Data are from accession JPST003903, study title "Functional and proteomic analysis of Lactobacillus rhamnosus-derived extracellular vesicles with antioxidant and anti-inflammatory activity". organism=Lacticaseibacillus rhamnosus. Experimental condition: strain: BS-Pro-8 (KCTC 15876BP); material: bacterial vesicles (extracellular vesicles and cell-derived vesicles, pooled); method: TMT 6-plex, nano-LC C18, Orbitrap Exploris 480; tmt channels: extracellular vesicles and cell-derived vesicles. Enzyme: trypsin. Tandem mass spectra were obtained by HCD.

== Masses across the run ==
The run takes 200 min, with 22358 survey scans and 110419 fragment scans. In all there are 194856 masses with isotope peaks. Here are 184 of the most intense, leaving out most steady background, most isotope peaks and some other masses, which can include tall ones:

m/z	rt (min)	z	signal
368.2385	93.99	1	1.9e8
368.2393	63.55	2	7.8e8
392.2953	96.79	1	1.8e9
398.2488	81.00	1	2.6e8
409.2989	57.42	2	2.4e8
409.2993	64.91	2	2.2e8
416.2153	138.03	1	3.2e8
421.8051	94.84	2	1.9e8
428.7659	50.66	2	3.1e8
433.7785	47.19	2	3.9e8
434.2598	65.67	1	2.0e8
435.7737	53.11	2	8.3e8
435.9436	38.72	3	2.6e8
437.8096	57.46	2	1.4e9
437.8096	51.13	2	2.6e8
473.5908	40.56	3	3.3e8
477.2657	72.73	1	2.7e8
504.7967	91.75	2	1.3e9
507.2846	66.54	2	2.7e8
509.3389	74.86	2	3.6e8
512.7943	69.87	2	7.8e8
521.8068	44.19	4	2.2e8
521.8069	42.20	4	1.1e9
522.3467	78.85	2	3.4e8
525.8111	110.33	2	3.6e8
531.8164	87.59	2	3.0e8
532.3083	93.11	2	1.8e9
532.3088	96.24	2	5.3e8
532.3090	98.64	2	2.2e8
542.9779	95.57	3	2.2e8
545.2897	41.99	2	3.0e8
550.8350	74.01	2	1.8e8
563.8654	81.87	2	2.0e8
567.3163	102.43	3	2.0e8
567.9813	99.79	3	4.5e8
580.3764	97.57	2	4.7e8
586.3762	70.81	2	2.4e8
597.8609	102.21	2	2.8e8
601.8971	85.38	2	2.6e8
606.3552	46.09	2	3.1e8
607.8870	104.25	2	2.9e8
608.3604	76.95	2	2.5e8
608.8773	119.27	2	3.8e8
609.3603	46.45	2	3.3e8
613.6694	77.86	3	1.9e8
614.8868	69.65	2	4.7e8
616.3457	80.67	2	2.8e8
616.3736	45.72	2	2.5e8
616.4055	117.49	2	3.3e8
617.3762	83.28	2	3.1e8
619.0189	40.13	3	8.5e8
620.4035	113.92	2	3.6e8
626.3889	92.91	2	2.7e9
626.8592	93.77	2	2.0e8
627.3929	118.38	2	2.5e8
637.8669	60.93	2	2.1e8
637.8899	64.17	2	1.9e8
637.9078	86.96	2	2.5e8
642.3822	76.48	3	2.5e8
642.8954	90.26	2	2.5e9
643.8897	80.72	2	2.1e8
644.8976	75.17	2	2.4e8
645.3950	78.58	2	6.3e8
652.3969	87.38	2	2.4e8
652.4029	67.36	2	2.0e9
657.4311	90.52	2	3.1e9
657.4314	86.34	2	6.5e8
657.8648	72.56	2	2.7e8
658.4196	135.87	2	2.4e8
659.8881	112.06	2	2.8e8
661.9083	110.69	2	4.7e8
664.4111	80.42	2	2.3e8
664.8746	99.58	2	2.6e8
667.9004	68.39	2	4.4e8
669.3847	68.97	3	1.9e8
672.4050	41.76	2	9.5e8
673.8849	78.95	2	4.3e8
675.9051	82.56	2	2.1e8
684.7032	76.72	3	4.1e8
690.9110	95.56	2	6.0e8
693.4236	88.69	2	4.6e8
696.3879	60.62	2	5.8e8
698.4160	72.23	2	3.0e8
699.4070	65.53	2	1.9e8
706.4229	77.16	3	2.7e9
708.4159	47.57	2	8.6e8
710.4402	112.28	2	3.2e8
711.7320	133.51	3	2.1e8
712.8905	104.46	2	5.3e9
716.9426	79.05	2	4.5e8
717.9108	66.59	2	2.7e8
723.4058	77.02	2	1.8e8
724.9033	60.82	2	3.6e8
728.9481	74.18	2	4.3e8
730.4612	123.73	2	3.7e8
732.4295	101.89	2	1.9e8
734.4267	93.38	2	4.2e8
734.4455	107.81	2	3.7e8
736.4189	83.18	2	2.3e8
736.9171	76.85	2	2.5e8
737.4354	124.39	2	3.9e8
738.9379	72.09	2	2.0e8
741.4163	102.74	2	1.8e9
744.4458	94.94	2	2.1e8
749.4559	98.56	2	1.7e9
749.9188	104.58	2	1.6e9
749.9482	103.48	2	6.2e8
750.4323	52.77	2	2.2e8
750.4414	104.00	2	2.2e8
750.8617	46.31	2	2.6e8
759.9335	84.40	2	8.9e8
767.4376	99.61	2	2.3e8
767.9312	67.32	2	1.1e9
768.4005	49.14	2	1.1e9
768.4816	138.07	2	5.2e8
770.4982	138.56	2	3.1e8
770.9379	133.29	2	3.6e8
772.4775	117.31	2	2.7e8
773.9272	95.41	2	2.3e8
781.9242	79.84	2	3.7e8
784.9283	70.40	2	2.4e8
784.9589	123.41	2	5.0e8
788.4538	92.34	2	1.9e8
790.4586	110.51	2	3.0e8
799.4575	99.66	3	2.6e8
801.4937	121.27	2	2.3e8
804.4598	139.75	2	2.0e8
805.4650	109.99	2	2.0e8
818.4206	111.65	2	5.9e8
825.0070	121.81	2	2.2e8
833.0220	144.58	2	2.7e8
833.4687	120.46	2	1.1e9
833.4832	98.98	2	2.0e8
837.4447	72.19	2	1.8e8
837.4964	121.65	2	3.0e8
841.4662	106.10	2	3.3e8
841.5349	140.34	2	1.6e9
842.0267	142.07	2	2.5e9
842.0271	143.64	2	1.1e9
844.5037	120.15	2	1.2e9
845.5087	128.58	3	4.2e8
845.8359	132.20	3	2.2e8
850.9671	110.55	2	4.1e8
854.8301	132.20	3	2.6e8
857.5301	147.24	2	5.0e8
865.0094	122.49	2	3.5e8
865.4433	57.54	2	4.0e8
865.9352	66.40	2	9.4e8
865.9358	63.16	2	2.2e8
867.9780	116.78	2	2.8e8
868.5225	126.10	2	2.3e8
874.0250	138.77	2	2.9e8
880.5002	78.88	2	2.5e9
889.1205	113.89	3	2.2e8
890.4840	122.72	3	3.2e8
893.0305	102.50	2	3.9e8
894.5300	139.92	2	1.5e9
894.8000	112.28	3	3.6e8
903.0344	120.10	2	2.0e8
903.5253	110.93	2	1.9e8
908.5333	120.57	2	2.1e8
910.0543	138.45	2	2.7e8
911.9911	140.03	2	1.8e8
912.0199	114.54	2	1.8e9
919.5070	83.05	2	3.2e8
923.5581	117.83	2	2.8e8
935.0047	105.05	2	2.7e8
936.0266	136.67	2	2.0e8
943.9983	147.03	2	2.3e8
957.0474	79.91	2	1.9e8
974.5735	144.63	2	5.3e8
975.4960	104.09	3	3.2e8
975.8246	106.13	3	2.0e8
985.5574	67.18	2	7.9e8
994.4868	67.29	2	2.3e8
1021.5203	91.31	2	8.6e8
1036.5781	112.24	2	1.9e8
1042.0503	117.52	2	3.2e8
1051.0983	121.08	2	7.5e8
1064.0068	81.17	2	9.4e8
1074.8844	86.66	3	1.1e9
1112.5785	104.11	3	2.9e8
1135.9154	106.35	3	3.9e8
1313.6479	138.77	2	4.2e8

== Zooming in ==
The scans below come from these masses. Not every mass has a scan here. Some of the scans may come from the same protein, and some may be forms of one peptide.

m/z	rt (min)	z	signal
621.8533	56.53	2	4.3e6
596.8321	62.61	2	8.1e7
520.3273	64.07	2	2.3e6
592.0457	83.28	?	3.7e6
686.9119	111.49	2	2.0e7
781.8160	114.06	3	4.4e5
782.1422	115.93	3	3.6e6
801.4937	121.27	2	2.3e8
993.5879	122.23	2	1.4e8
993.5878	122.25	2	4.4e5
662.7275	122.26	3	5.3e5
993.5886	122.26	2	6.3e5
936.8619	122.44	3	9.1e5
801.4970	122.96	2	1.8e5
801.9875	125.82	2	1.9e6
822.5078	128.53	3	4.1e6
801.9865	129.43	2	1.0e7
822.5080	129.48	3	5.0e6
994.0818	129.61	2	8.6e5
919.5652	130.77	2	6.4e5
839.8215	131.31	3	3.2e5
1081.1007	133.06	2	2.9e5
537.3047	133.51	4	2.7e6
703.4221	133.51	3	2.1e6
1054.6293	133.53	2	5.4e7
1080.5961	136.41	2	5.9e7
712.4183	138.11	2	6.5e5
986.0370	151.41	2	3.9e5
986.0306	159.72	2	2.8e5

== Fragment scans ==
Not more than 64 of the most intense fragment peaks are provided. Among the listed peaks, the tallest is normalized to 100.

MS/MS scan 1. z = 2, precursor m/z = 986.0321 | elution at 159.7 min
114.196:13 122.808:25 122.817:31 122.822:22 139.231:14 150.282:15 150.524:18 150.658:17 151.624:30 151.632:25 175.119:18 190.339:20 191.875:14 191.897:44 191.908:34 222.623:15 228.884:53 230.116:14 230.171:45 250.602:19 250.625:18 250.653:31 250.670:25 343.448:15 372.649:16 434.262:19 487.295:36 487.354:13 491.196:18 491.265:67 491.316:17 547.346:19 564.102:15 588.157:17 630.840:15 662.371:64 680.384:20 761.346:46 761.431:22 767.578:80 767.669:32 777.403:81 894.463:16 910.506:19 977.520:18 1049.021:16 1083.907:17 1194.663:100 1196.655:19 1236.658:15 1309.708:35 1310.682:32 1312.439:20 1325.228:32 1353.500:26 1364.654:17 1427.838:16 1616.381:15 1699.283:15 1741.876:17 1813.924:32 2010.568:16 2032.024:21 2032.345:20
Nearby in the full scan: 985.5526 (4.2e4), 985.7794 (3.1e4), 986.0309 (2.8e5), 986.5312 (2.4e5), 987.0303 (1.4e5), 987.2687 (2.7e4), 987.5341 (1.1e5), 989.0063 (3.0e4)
Rank 1: (tmt)-FGLDN(deam)GINFIAASFVR, probability 0.45
From: Pyruvate kinase (pyk, A0A7Y7UHL5), if the peptide is right
Explained peaks: y1 175.119, intact tag 230.171, b2 434.262, y4-17 491.265, b3 547.346, b4 662.371, b5 777.403, y8 910.506, prec-17^2+ 977.520, y11 1194.663, y12 1309.708

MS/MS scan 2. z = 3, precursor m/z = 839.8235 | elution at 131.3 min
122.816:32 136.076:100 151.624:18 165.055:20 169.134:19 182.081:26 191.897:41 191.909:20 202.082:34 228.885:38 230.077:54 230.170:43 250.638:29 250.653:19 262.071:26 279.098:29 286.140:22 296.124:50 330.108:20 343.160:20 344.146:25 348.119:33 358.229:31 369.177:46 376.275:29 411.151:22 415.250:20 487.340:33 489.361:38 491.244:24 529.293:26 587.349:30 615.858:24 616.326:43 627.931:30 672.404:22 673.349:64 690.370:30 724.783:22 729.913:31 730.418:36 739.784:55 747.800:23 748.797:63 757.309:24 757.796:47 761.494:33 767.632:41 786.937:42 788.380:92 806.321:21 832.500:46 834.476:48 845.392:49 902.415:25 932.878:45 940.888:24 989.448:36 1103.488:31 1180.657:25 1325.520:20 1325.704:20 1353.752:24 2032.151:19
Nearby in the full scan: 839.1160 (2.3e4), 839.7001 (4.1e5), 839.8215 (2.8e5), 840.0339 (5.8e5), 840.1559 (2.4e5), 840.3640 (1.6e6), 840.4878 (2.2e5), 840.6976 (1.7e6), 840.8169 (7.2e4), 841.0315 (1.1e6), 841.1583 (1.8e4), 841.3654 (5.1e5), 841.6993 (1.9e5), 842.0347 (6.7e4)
Rank 1: (tmt)-K(tmt)IESQEGIDNIDDILK(tmt), probability 0.85
From: Pyruvate kinase (pyk, A0A7Y7UHL5)
Explained peaks: intact tag 230.170, y1 376.275, y2 489.361, b6^2+ 587.349, b7^2+ 615.858, b8^2+ 672.404, b9^2+ 729.913, b9^2+ iso1 730.418, b10^2+ 786.937, y5 832.500, b11-18^2+ 834.476

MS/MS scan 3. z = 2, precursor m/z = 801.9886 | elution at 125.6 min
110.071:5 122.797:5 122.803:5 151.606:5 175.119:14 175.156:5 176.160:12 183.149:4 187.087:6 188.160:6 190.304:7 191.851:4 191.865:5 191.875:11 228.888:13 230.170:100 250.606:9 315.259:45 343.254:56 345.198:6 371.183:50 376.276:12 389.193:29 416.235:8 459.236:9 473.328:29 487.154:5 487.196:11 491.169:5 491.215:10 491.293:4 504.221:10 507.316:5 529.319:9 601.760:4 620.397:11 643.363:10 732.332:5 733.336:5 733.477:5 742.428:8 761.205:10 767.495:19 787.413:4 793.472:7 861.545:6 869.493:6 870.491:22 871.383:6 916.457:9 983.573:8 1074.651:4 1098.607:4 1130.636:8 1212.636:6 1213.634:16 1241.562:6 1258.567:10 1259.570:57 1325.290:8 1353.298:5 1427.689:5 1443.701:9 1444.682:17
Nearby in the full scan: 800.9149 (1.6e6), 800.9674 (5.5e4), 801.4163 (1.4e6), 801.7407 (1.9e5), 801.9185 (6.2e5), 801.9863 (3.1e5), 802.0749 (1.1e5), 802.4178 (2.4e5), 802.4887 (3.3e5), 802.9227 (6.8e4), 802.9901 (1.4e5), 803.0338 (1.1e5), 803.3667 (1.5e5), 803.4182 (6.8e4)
Rank 1: (tmt)-N(deam)ALNVQIFPK(tmt), probability 0.99
From: Pyruvate kinase (pyk, A0A7Y7UHL5)
Explained peaks: intact tag 230.170, b1 345.198, y1 376.276, b2 416.235, y2 473.328, b3 529.319, y3 620.397, b4 643.363, y4 733.477, b5 742.428, prec-17^2+ 793.472, y5 861.545, b6 870.491, b7 983.573, y7 1074.651, b8 1130.636

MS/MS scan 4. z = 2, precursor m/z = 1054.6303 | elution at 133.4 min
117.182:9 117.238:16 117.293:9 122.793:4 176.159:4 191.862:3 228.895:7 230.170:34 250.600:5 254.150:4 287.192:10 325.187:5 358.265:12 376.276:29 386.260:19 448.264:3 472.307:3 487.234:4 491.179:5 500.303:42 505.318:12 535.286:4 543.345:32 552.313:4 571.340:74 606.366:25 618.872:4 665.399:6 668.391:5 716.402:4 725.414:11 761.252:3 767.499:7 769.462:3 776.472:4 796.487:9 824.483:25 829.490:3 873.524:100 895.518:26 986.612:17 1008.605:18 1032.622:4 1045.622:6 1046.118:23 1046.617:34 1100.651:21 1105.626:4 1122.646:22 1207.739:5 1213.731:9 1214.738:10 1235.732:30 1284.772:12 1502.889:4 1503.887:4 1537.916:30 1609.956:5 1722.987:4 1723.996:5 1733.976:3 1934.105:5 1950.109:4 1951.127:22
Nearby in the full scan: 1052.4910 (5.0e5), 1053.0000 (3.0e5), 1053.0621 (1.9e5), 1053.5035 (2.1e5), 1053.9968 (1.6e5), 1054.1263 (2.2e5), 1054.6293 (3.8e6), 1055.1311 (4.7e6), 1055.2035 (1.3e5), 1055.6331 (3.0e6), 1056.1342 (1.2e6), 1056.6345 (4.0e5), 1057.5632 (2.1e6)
Rank 1: (tmt)-GVNAPGVAINLPGITEK(tmt), probability 0.99
From: Pyruvate kinase (pyk, A0A7Y7UHL5)
Explained peaks: intact tag 230.170, int PGV 254.150, b1 287.192, int NLP 325.187, a2 358.265, y1 376.276, b2 386.260, a3 472.307, b3 500.303, y2 505.318, a4 543.345, int PGVAIN 552.313, b4 571.340, y3 606.366, b5 668.391, b6 725.414, y13^2+ 769.462, y5 776.472, a7 796.487, b7 824.483, y6 873.524, b8 895.518, y7 986.612, b9 1008.605, prec-18^2+ 1045.622, prec-17^2+ 1046.118, prec-17^2+ iso1 1046.617, y8 1100.651, b10-17 1105.626, b10 1122.646, a11 1207.739, y9 1213.731, y9 iso1 1214.738, b11 1235.732, y10 1284.772, b14 1502.889, b14 iso1 1503.887, y13 1537.916, y15 1722.987, y15 iso1 1723.996

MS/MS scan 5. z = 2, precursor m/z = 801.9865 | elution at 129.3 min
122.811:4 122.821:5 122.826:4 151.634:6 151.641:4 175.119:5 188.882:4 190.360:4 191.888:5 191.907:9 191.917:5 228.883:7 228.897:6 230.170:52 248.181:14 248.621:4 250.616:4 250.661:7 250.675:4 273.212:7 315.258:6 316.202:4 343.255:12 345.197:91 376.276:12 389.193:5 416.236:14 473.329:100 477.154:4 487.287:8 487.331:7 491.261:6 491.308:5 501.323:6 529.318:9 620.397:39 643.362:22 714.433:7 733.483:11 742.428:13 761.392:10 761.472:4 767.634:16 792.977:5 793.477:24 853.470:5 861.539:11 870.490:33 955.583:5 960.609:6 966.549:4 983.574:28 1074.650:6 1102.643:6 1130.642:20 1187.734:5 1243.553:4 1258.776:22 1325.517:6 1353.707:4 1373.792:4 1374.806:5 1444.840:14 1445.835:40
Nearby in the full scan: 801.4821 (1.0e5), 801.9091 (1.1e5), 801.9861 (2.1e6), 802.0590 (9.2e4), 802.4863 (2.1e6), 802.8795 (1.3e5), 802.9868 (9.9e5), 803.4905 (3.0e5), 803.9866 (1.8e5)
Same precursor as scan 3, but 4 min later. Recurring here: that scan's b7, b8, y1, y2, y3, y4, y5 and y7.
Rank 1: (tmt)-N(deam)ALNVQIFPK(tmt), probability 0.99
From: Pyruvate kinase (pyk, A0A7Y7UHL5)
Explained peaks: intact tag 230.170, b1 345.197, y1 376.276, b2 416.236, y2 473.329, a3 501.323, b3 529.318, y3 620.397, b4 643.362, a5 714.433, y4 733.483, b5 742.428, prec-18^2+ 792.977, prec-17^2+ 793.477, b6-17 853.470, y5 861.539, b6 870.490, a7 955.583, y6 960.609, b7-17 966.549, b7 983.574, y7 1074.650, a8 1102.643, b8 1130.642, y8 1187.734, y9 1258.776

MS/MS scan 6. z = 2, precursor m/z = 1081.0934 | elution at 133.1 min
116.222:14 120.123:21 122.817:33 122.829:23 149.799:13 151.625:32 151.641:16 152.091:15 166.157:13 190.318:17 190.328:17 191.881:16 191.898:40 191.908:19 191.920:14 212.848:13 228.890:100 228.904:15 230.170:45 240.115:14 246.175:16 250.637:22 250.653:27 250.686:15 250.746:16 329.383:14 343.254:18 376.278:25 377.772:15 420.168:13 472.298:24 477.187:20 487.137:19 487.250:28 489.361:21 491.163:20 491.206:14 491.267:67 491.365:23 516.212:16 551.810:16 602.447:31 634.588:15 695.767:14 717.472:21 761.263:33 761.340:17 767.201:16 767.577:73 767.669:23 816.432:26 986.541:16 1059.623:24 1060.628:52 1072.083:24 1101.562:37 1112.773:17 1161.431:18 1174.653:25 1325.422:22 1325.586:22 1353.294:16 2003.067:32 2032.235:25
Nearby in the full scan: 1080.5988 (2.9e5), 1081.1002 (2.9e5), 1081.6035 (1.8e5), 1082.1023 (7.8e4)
Rank 1: (tmt)-IESQEGIDNIDDILK(tmt) selected as M+1, probability 0.99
From: Pyruvate kinase (pyk, A0A7Y7UHL5)
Explained peaks: intact tag 230.170, b1 343.254, y1 376.278, b2 472.298, y2 489.361, y3 602.447, y4 717.472, b5 816.432, b7 986.541, y7 1059.623, y7 iso1 1060.628, prec-17^2+ 1072.083, b8 1101.562, y8 1174.653

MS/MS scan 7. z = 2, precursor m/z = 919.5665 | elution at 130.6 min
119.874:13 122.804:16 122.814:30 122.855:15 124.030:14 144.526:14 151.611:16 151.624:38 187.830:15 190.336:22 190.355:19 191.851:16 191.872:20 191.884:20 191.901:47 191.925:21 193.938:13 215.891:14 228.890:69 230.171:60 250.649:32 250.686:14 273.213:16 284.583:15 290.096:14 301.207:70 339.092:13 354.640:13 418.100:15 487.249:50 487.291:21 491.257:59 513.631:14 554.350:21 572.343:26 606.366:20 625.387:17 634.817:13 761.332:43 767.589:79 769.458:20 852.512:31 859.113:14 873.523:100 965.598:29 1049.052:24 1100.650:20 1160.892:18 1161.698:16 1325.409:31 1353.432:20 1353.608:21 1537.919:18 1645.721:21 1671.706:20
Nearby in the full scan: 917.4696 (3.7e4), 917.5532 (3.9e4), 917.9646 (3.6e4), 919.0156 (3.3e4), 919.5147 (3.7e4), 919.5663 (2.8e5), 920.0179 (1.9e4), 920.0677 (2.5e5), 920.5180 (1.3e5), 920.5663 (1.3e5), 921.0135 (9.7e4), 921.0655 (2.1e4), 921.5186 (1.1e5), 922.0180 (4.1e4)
Compared with scan 4, the neutral mass is about 270.13 Da lighter. The peaks in common include that scan's y3, y6, y8, y13 and y13^2+. Moved by the same mass: that scan's b4 to 301.207 (b1 here), b7 to 554.350 (b4 here), b8 to 625.387 (b5 here), b10 to 852.512 (b7 here), b11 to 965.598 (b8 here).
Rank 1: (tmt)-APGVAINLPGITEK(tmt), probability 0.99
From: Pyruvate kinase (pyk, A0A7Y7UHL5)
Explained peaks: intact tag 230.171, a1 273.213, b1 301.207, b4 554.350, y3 606.366, b5 625.387, y13^2+ 769.458, b7 852.512, y6 873.523, b8 965.598, y8 1100.650, y13 1537.919

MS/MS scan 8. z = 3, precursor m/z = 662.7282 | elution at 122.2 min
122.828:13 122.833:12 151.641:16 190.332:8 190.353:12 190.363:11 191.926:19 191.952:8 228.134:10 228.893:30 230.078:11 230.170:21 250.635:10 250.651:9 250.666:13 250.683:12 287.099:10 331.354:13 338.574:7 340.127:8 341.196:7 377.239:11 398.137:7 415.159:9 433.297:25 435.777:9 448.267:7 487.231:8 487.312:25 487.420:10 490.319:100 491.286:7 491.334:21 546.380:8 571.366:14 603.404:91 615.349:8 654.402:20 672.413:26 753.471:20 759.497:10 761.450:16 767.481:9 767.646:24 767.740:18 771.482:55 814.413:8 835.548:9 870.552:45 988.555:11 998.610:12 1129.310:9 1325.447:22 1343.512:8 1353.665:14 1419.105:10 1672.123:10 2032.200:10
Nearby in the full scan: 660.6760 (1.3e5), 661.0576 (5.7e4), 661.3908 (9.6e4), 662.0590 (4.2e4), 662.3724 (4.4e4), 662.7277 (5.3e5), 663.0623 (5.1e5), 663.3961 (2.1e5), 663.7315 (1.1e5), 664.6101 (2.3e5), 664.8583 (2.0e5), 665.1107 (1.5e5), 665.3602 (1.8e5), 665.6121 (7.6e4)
Rank 1: (tmt)-ELVTVVQNDGVLGGK(tmt), probability 0.99
From: Pyruvate kinase (pyk, A0A7Y7UHL5)
Explained peaks: int VQ 228.134, int ND 230.078, intact tag 230.170, int NDG 287.099, int QNDG 415.159, y2 433.297, y3 490.319, b3 571.366, y4 603.404, b4-18 654.402, b4 672.413, b5-18 753.471, y6 759.497, b5 771.482, b6 870.552, b7 998.610

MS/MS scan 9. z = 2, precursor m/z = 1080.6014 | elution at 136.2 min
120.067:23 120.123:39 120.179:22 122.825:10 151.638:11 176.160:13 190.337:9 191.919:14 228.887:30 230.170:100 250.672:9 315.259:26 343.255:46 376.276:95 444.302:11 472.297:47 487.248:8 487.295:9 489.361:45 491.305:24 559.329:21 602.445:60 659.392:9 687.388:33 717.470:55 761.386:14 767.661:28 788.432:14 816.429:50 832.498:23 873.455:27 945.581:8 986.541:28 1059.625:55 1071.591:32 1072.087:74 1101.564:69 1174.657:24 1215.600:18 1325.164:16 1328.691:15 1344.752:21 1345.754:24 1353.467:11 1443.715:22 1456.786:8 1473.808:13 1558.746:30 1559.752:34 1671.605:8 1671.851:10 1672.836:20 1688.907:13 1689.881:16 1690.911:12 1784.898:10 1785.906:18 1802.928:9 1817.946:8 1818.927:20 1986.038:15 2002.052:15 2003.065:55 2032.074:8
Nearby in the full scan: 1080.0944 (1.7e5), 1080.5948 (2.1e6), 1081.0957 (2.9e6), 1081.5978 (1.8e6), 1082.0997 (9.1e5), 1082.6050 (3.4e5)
Relative to scan 2, the neutral mass is about 357.26 Da lighter. Shared peaks include scan 2's y1, y2 and y5.
Rank 1: (tmt)-IESQEGIDNIDDILK(tmt), probability 0.99
From: Pyruvate kinase (pyk, A0A7Y7UHL5)
Explained peaks: intact tag 230.170, a1 315.259, b1 343.255, y1 376.276, a2 444.302, b2 472.297, y2 489.361, b3 559.329, y3 602.445, a4 659.392, b4 687.388, y4 717.470, a5 788.432, b5 816.429, y5 832.498, b6 873.455, y6 945.581, b7 986.541, y7 1059.625, prec-18^2+ 1071.591, prec-17^2+ 1072.087, b8 1101.564, y8 1174.657, b9 1215.600, b10 1328.691, y10 1344.752, y10 iso1 1345.754, b11 1443.715, y11-17 1456.786, y11 1473.808, b12 1558.746, b12 iso1 1559.752, y13 1688.907, b14 1784.898, b14 iso1 1785.906, y14 1817.946

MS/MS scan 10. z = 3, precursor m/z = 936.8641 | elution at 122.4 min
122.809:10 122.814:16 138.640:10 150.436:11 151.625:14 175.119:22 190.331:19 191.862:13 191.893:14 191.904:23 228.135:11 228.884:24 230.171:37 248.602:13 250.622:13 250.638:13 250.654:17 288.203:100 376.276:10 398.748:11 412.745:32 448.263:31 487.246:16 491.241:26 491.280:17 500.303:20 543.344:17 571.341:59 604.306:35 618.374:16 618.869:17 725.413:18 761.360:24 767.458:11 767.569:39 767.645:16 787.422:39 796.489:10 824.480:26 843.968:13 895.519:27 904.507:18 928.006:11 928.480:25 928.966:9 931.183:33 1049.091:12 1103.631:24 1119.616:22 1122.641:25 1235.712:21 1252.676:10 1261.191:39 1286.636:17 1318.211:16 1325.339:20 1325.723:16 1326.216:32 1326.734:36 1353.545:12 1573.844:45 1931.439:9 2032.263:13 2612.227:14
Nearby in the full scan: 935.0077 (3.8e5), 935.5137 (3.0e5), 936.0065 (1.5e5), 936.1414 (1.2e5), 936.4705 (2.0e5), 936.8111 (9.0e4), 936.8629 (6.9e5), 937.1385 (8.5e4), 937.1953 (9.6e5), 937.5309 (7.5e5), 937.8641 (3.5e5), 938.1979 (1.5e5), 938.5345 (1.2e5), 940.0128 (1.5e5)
Compared with scan 4, this peptide measures about 700.32 Da heavier. Recurring here: scan 4's b3, b4, b6, b7, b8 and b10. Moved by the same mass, divided by the ion's charge: that scan's y6 to 1573.844 (y12 here), y13^2+ to 1119.616 (y19^2+ here).
Rank 1: (tmt)-GVNAPGVAINLPGITEK(tmt)DSNDIR, probability 0.90
From: Pyruvate kinase (pyk, A0A7Y7UHL5)
Explained peaks: y1 175.119, int IN 228.135, intact tag 230.171, y4-17^2+ 250.622, y2 288.203, b3 500.303, a4 543.344, b4 571.341, y5 604.306, b6 725.413, y12^2+ 787.422, a7 796.489, b7 824.480, y13^2+ 843.968, b8 895.519, prec-17^3+ 931.183, y19^2+ 1119.616, b10 1122.641, b21-17^2+ 1252.676, b21^2+ 1261.191, y12 1573.844

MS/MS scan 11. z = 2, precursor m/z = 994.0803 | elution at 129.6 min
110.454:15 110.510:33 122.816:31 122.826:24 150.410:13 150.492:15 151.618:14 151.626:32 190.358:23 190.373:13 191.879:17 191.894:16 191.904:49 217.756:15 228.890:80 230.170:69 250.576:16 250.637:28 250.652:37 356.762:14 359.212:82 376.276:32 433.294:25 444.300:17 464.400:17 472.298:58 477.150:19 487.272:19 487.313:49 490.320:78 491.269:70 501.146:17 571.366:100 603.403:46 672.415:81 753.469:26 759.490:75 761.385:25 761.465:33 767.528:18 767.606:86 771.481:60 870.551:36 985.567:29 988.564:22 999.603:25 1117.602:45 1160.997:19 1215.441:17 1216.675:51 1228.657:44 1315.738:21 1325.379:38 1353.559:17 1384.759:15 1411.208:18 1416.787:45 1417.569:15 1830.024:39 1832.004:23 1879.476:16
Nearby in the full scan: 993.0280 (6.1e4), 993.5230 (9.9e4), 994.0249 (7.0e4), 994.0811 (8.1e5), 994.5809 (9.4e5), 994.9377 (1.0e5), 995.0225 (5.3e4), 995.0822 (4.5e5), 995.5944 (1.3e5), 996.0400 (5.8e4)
Compared with scan 8, this peptide measures about 0.98 Da heavier. Recurring here: that scan's b3, b4, b5, b6, y2, y3, y4 and y6. Moved by the same mass: that scan's b7 to 999.603.
Rank 1: (tmt)-ELVTVVQ(deam)NDGVLGGK(tmt), probability 0.99
From: Pyruvate kinase (pyk, A0A7Y7UHL5)
Explained peaks: intact tag 230.170, b1 359.212, y1 376.276, y2 433.294, a2 444.300, b2 472.298, y3 490.320, b3 571.366, y4 603.403, b4 672.415, b5-18 753.469, y6 759.490, b5 771.481, b6 870.551, prec-17^2+ 985.567, y8 988.564, b7 999.603, y9 1117.602, y10 1216.675, b9 1228.657, y11 1315.738, b11 1384.759, y12 1416.787

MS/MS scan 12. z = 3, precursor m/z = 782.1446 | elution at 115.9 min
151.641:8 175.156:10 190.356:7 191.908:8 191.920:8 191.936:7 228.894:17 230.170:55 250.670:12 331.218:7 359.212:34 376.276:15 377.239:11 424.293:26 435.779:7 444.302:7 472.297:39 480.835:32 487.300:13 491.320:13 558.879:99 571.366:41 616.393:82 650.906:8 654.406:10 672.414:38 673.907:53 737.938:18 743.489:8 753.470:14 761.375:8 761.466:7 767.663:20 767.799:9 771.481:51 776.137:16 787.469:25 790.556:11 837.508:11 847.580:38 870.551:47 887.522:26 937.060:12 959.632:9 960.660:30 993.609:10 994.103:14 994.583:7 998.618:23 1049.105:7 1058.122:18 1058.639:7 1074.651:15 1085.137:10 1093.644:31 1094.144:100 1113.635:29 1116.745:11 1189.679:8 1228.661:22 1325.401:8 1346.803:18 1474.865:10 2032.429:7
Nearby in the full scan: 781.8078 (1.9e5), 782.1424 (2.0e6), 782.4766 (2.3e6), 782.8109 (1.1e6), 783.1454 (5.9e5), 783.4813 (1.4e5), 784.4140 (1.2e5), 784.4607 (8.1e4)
Against scan 11, the neutral mass is about 357.27 Da heavier. Shared peaks include that scan's b1, b2, b3, b4, b5, b6, b9 and y1. Shifted by that mass: scan 11's y2 to 790.556 (y3 here), y3 to 847.580 (y4 here), y4 to 960.660 (y5 here), y6 to 1116.745 (y7 here), y9 to 1474.865 (y10 here).
Rank 1: (tmt)-ELVTVVQN(deam)DGVLGGK(tmt)K(tmt), probability 0.99
From: Pyruvate kinase (pyk, A0A7Y7UHL5)
Explained peaks: intact tag 230.170, a1 331.218, b1 359.212, y1 376.276, y4^2+ 424.293, a2 444.302, b2 472.297, y5^2+ 480.835, y7^2+ 558.879, b3 571.366, y8^2+ 616.393, b4-18 654.406, b4 672.414, y9^2+ 673.907, y10^2+ 737.938, a5 743.489, b5-18 753.470, b5 771.481, prec-18^3+ 776.137, y11^2+ 787.469, y3 790.556, y4 847.580, b6 870.551, y13^2+ 887.522, y14^2+ 937.060, y5 960.660, y15^2+ 993.609, y15^2+ iso1 994.103, b7 998.618, b8 1113.635, y7 1116.745, b9 1228.661, y9 1346.803, y10 1474.865

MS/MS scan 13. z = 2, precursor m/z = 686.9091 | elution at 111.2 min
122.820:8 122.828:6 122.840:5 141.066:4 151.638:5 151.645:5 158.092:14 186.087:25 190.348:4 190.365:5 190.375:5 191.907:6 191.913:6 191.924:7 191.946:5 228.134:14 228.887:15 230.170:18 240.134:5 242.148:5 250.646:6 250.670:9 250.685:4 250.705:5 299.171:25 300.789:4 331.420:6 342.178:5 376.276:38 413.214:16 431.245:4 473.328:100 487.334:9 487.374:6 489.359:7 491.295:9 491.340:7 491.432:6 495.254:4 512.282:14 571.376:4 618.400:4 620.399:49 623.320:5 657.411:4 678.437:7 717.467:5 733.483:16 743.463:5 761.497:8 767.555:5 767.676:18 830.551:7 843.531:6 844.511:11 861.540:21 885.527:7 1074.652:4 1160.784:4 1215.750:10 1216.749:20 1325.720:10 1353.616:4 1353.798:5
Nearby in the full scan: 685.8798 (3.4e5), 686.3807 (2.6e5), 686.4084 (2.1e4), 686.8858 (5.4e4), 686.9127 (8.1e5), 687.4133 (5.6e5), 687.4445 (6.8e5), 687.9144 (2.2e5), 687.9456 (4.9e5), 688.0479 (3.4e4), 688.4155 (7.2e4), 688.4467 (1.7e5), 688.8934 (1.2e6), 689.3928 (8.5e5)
Relative to scan 5, the neutral mass is about 230.15 Da lighter. Recurring here: scan 5's y1, y2, y3, y4, y5 and y7. Shifted by that mass: scan 5's b2 to 186.087, b3 to 299.171, b4 to 413.214, b5 to 512.282.
Rank 1: NALNVQIFPK(tmt), probability 0.99
From: Pyruvate kinase (pyk, A0A7Y7UHL5)
Explained peaks: a2 158.092, b2 186.087, int LN 228.134, intact tag 230.170, int QI 242.148, b3 299.171, int NVQ 342.178, y1 376.276, b4 413.214, y2 473.328, b5-17 495.254, b5 512.282, y3 620.399, b6-17 623.320, y4 733.483, y5-17 844.511, y5 861.540, y7 1074.652

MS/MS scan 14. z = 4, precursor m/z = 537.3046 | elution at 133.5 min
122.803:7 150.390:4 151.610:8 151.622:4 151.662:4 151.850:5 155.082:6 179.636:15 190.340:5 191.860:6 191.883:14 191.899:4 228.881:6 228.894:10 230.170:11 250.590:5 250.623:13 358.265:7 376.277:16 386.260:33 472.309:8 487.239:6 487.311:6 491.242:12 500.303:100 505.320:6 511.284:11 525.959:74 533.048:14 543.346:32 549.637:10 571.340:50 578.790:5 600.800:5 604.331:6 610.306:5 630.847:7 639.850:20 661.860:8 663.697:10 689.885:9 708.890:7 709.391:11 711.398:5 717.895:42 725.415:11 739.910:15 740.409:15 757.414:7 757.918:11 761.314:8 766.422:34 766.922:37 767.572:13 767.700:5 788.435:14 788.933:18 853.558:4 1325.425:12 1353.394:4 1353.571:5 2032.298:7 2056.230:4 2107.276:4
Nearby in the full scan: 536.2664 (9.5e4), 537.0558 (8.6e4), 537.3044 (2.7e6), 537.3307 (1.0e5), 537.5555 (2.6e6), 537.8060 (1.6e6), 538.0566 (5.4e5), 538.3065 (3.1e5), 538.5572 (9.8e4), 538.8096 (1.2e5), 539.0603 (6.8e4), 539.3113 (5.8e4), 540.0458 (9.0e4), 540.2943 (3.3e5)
Rank 1: (tmt)-GVNAPGVAINLPGITEK(tmt) and a calcium ion in place of two protons (+37.947 Da), position not fixed by the fragments, probability 0.40
From: Pyruvate kinase (pyk, A0A7Y7UHL5), if the peptide is right
Explained peaks: intact tag 230.170, a2 358.265, y1 376.277, b2 386.260, a3 472.309, b3 500.303, prec-17^4+ 533.048, a4 543.346, b4 571.340, y10^2+ 661.860, y11^2+ 711.398, b6 725.415, y12^2+ 739.910, y12^2+ iso1 740.409, y13^2+ 788.435, y13^2+ iso1 788.933

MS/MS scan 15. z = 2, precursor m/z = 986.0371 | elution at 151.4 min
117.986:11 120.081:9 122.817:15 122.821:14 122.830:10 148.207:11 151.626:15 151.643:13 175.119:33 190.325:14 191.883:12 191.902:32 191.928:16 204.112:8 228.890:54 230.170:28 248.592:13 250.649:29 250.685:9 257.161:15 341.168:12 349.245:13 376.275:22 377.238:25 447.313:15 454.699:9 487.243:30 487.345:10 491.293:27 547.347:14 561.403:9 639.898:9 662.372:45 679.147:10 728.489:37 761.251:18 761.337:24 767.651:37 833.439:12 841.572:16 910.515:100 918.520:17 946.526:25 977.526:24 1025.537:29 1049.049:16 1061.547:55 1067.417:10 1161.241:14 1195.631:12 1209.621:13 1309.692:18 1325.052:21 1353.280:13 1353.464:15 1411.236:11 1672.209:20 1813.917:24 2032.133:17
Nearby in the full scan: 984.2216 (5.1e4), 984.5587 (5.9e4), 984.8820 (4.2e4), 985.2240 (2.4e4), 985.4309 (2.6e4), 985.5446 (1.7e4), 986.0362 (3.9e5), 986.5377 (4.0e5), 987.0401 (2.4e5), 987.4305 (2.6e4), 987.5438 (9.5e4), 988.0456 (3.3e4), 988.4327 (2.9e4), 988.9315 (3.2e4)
Rank 1: (tmt)-FGLDNGIN(deam)FIAASFVR, probability 0.99
From: Pyruvate kinase (pyk, A0A7Y7UHL5)
Explained peaks: imm(F) 120.081, y1 175.119, intact tag 230.170, y2-17 257.161, a1 349.245, b1 377.238, b3 547.347, b4 662.372, b6 833.439, y8 910.515, a7 918.520, b7 946.526, prec-17^2+ 977.526, y9 1025.537, b8 1061.547, y12 1309.692

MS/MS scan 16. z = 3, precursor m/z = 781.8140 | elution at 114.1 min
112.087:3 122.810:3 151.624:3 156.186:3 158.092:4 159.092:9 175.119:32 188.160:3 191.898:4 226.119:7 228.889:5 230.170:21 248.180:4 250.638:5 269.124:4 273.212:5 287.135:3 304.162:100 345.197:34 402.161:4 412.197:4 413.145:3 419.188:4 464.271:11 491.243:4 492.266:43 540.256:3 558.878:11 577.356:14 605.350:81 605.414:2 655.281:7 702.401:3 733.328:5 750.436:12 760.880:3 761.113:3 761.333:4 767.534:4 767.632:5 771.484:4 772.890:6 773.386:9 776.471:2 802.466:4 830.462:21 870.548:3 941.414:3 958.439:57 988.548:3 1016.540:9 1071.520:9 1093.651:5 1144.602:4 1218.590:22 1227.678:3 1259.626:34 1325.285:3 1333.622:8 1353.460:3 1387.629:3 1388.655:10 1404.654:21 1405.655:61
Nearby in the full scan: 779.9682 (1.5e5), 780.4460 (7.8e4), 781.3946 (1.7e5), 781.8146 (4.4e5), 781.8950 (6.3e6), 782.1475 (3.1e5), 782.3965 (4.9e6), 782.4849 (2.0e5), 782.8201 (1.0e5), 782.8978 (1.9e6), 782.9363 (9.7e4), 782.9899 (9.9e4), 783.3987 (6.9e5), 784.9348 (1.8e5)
Against scan 12, the neutral mass is about 0.99 Da lighter. Recurring here: scan 12's b5, b6 and y7^2+. Moved by the same mass: scan 12's b9 to 1227.678.
Rank 1: (tmt)-ELVTVVQNDGVLGGK(tmt)K(tmt), probability 0.60
From: Pyruvate kinase (pyk, A0A7Y7UHL5), if the peptide is right
Explained peaks: intact tag 230.170, y7^2+ 558.878, b5 771.484, b6 870.548, b9 1227.678
Probable second peptide in the scan: (tmt)-DFLPQWQDER (2+), giving y1 175.119, y2 304.162, y3 419.188, b2 492.266, b3 605.350, b4 702.401, y5 733.328, b5 830.462, y7 958.439, b6 1016.540, y8 1071.520, b7 1144.602, y9 1218.590, b8 1259.626

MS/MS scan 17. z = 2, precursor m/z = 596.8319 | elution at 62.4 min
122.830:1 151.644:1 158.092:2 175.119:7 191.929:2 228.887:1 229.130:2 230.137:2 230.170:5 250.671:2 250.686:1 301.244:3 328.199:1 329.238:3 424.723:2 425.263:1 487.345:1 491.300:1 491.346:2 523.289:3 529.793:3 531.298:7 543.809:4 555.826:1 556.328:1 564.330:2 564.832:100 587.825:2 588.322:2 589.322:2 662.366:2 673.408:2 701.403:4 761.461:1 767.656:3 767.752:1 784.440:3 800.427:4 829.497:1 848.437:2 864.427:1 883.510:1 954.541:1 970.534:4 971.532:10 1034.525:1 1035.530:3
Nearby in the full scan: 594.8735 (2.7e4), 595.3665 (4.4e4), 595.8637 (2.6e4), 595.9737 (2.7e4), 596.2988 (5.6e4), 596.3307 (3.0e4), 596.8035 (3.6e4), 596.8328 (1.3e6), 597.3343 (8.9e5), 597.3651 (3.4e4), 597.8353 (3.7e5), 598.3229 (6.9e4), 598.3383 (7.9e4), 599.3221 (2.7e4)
Rank 1: (tmt)-VSDGLM(ox)VAR, probability 0.99
From: Pyruvate kinase (pyk, A0A7Y7UHL5)
Explained peaks: y1-17 158.092, y1 175.119, y2-17 229.130, intact tag 230.170, a1 301.244, y3-17 328.199, b1 329.238, b3 531.298, prec-64^2+ 564.832, prec-18^2+ 587.825, b4 588.322, y6 662.366, a5 673.408, b5 701.403, b6-64 784.440, y8-64 800.427, b6 848.437, y8 864.427, b7-64 883.510, b8-64 954.541

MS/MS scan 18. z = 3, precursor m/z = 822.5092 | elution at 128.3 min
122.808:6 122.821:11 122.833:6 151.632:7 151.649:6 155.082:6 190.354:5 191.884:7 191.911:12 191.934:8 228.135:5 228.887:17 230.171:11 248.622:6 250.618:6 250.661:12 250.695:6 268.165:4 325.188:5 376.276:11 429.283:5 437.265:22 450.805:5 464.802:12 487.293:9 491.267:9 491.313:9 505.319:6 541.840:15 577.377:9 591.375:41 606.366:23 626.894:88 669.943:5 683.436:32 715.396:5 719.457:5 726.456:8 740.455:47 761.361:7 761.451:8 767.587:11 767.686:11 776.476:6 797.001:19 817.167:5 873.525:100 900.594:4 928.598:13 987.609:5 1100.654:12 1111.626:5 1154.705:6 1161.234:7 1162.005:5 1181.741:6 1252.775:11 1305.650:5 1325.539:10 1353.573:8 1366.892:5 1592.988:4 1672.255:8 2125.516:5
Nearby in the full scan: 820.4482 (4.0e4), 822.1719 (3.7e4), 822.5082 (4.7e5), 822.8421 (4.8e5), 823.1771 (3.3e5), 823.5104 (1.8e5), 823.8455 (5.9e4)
Against scan 4, the neutral mass is about 357.26 Da heavier. Shared peaks include that scan's y1, y2, y3, y5, y6 and y8. Moved by the same mass: scan 4's b4 to 928.598 (b5 here), b7 to 1181.741 (b8 here), b8 to 1252.775 (b9 here), b11 to 1592.988 (b12 here).
Rank 1: (tmt)-K(tmt)GVNAPGVAINLPGITEK(tmt), probability 0.99
From: Pyruvate kinase (pyk, A0A7Y7UHL5)
Explained peaks: int PG 155.082, int IN 228.135, intact tag 230.171, int LPG 268.165, int NLP 325.188, y1 376.276, b4^2+ 429.283, y6^2+ 437.265, b5^2+ 464.802, y2 505.319, b7^2+ 541.840, b8^2+ 591.375, y3 606.366, b9^2+ 626.894, b10^2+ 683.436, y4 719.457, b11^2+ 740.455, y5 776.476, b12^2+ 797.001, y6 873.525, b5 928.598, y8 1100.654, b8 1181.741, b9 1252.775, b12 1592.988

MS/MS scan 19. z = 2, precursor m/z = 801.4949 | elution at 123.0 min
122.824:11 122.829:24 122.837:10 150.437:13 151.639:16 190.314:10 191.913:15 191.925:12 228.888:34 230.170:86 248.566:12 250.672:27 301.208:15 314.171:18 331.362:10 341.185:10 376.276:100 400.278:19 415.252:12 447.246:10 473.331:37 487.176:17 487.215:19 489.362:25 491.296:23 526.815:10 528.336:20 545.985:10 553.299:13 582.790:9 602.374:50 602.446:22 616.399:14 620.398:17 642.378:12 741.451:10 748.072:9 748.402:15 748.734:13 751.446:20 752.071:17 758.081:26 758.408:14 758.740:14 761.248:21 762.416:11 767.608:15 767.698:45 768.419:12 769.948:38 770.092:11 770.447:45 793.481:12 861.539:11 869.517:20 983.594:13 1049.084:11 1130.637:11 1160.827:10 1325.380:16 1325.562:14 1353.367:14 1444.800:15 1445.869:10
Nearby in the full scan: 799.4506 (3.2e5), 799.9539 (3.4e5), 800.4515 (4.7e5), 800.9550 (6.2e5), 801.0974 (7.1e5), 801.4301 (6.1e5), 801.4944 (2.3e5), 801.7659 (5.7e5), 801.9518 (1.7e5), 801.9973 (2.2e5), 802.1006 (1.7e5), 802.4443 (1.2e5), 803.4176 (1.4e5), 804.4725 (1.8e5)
Relative to scan 13, this peptide measures about 229.17 Da heavier. Recurring here: that scan's y1, y2, y3 and y5. Shifted by that mass: scan 13's b2 to 415.252, b3 to 528.336, b4 to 642.378, b5 to 741.451.
Rank 1: (tmt)-NALNVQIFPK(tmt), probability 0.98
From: Pyruvate kinase (pyk, A0A7Y7UHL5)
Explained peaks: intact tag 230.170, y1 376.276, b2 415.252, y2 473.331, b3 528.336, y3 620.398, b4 642.378, b5 741.451, y5 861.539

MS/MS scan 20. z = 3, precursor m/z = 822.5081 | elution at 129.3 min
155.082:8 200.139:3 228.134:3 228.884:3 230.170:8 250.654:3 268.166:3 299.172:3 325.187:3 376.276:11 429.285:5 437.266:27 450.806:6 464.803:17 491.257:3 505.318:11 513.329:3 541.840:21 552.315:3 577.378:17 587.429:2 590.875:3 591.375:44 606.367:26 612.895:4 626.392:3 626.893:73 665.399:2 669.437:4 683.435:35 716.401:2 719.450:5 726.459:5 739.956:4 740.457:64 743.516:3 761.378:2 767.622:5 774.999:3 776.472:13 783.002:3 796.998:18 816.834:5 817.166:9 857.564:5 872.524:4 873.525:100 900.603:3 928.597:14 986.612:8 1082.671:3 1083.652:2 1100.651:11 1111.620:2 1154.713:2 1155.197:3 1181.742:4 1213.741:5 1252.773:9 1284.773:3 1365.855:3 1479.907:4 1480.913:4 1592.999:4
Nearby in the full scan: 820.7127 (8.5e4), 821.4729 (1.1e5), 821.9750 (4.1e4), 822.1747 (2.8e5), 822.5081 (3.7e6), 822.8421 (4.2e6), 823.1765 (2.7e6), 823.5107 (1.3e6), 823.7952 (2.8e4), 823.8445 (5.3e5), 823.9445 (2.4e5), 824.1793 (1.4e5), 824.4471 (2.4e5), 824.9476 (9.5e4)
Same precursor as scan 18. Recurring here: that scan's y1, y2, y3, y4, y5, y6, y6^2+ and y8.
Rank 1: (tmt)-K(tmt)GVNAPGVAINLPGITEK(tmt), probability 0.99
From: Pyruvate kinase (pyk, A0A7Y7UHL5)
Explained peaks: int PG 155.082, int IN-28 200.139, int IN 228.134, intact tag 230.170, int LPG 268.166, int AIN 299.172, int NLP 325.187, y1 376.276, b4^2+ 429.285, y6^2+ 437.266, b5^2+ 464.803, y2 505.318, b6^2+ 513.329, b7^2+ 541.840, int PGVAIN 552.315, b1 587.429, b8^2+ 591.375, y3 606.367, b9^2+ 626.893, b10^2+ 683.435, y4 719.450, b11^2+ 740.457, b3 743.516, y5 776.472, b12^2+ 796.998, prec-17^3+ 816.834, prec-17^3+ iso1 817.166, b4 857.564, y6 873.525, a5 900.603, b5 928.597, y7 986.612, b7 1082.671, y8 1100.651, b8 1181.742, y9 1213.741, b9 1252.773, y10 1284.773, b10 1365.855, b11 1479.907, b11 iso1 1480.913, b12 1592.999

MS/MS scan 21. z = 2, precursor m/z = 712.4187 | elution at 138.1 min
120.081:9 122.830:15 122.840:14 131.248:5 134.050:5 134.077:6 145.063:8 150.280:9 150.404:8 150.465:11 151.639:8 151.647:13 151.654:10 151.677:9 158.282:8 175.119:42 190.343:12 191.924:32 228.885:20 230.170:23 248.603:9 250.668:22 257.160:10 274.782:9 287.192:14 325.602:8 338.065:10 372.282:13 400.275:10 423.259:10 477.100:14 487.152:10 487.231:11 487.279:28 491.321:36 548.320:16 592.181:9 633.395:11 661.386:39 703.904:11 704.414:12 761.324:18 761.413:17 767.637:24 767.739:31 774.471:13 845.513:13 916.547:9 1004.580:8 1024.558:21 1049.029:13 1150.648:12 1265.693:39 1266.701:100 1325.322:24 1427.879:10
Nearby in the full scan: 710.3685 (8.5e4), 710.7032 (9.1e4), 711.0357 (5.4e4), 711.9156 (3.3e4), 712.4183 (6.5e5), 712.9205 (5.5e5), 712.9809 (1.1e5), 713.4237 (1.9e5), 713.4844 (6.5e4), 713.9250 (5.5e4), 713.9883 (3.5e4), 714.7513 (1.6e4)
Rank 1: (tmt)-GINFIAASFVR, probability 0.99
From: Pyruvate kinase (pyk, A0A7Y7UHL5)
Explained peaks: imm(F) 120.081, y1 175.119, intact tag 230.170, y2-17 257.160, b1 287.192, a2 372.282, b2 400.275, a4 633.395, b4 661.386, prec-17^2+ 703.904, b5 774.471, b6 845.513, b7 916.547, y9 1024.558, b9 1150.648

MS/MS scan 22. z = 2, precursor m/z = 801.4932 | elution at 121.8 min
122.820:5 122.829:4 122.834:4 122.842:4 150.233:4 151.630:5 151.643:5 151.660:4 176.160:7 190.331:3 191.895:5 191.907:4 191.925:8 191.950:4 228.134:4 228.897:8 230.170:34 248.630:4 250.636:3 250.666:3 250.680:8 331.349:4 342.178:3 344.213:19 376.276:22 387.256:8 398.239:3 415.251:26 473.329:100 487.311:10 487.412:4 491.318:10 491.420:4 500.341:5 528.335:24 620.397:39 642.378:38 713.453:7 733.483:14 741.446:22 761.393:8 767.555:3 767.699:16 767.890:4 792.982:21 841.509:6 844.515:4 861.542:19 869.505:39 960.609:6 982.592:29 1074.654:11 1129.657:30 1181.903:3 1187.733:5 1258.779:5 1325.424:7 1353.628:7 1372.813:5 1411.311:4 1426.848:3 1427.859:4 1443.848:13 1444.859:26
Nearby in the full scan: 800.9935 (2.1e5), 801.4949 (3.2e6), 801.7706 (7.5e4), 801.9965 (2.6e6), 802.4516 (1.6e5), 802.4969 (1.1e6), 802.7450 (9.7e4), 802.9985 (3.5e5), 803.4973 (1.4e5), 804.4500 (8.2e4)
The same precursor as scan 19. Shared peaks include scan 19's b2, b3, b4, b5, y1, y2, y3 and y5.
Rank 1: (tmt)-NALNVQIFPK(tmt), probability 0.99
From: Pyruvate kinase (pyk, A0A7Y7UHL5)
Explained peaks: int LN 228.134, intact tag 230.170, int NVQ 342.178, b1 344.213, y1 376.276, a2 387.256, int ALNV 398.239, b2 415.251, y2 473.329, a3 500.341, b3 528.335, y3 620.397, b4 642.378, a5 713.453, y4 733.483, b5 741.446, prec-17^2+ 792.982, a6 841.509, y5-17 844.515, y5 861.542, b6 869.505, y6 960.609, b7 982.592, y7 1074.654, b8 1129.657, y8 1187.733, y9 1258.779

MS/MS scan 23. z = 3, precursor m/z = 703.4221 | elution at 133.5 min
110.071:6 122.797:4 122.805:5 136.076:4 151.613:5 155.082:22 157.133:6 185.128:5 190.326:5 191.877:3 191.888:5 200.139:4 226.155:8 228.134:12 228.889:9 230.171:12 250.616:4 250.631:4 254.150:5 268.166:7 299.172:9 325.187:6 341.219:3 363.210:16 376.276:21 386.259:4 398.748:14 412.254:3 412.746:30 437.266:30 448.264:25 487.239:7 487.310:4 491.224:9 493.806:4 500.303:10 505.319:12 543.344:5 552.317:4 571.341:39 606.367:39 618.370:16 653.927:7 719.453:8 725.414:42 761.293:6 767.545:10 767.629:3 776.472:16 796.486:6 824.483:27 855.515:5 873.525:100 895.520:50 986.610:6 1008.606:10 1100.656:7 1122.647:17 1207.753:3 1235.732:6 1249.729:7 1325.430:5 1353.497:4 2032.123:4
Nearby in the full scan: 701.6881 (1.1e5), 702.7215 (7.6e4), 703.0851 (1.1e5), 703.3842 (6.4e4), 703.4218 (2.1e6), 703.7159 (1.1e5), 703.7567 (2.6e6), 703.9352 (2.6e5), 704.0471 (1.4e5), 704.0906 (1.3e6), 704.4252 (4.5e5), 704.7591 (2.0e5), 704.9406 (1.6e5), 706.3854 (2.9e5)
Same neutral mass as scan 4, at another charge and at about the same time. Recurring here: that scan's b11, y1, y2, y3, y5, y6, y7 and y8.
Rank 1: (tmt)-GVNAPGVAINLPGITEK(tmt), probability 0.99
From: Pyruvate kinase (pyk, A0A7Y7UHL5)
Explained peaks: int PG 155.082, int AI-28 157.133, int AI 185.128, int IN-28 200.139, int IN 228.134, intact tag 230.171, int PGV 254.150, int LPG 268.166, int AIN 299.172, int NLP 325.187, int INL 341.219, y1 376.276, b2 386.259, int AINL 412.254, y6^2+ 437.266, y2-18 487.310, y7^2+ 493.806, b3 500.303, y2 505.319, a4 543.344, int PGVAIN 552.317, b4 571.341, y3 606.367, y4 719.453, b6 725.414, y5 776.472, a7 796.486, b7 824.483, y6-18 855.515, y6 873.525, b8 895.520, y7 986.610, b9 1008.606, y8 1100.656, b10 1122.647, b11 1235.732

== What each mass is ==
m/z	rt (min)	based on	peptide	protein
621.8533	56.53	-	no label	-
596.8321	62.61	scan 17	(tmt)-VSDGLM(ox)VAR	pyk
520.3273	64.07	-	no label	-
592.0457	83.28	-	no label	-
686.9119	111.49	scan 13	NALNVQIFPK(tmt)	pyk
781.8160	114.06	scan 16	(tmt)-ELVTVVQNDGVLGGK(tmt)K(tmt) (uncertain)	pyk, if the peptide is right
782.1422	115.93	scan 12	(tmt)-ELVTVVQN(deam)DGVLGGK(tmt)K(tmt)	pyk
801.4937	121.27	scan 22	(tmt)-NALNVQIFPK(tmt)	pyk
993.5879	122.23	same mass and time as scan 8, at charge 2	(tmt)-ELVTVVQNDGVLGGK(tmt)	pyk
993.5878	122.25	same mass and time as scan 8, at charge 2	(tmt)-ELVTVVQNDGVLGGK(tmt)	pyk
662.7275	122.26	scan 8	(tmt)-ELVTVVQNDGVLGGK(tmt)	pyk
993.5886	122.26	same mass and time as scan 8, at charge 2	(tmt)-ELVTVVQNDGVLGGK(tmt)	pyk
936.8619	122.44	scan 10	(tmt)-GVNAPGVAINLPGITEK(tmt)DSNDIR	pyk
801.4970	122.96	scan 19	(tmt)-NALNVQIFPK(tmt)	pyk
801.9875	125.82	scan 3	(tmt)-N(deam)ALNVQIFPK(tmt)	pyk
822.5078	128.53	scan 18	(tmt)-K(tmt)GVNAPGVAINLPGITEK(tmt)	pyk
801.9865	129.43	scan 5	(tmt)-N(deam)ALNVQIFPK(tmt)	pyk
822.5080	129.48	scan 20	(tmt)-K(tmt)GVNAPGVAINLPGITEK(tmt)	pyk
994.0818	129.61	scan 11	(tmt)-ELVTVVQ(deam)NDGVLGGK(tmt)	pyk
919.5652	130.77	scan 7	(tmt)-APGVAINLPGITEK(tmt)	pyk
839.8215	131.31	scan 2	(tmt)-K(tmt)IESQEGIDNIDDILK(tmt)	pyk
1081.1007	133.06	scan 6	(tmt)-IESQEGIDNIDDILK(tmt) selected as M+1	pyk
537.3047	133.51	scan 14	(tmt)-GVNAPGVAINLPGITEK(tmt) plus a calcium ion in place of two protons (+37.947 Da), site not determined (only a guess)	pyk, if the peptide is right
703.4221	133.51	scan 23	(tmt)-GVNAPGVAINLPGITEK(tmt)	pyk
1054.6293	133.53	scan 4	(tmt)-GVNAPGVAINLPGITEK(tmt)	pyk
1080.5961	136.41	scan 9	(tmt)-IESQEGIDNIDDILK(tmt)	pyk
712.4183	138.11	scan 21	(tmt)-GINFIAASFVR	pyk
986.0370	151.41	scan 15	(tmt)-FGLDNGIN(deam)FIAASFVR	pyk
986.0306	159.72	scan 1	(tmt)-FGLDN(deam)GINFIAASFVR (only a guess)	pyk, if the peptide is right

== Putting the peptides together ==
- Scans 2, 3, 4, 5, 6, 7, 8, 9, 10, 11, 12, 13, 15, 17, 18, 19, 20, 21, 22 and 23: 12 peptides of Pyruvate kinase (pyk, A0A7Y7UHL5). These scans cover residues 144-198 and 214-247 of its 588 residues. Scans 1, 14 and 16 may belong here too.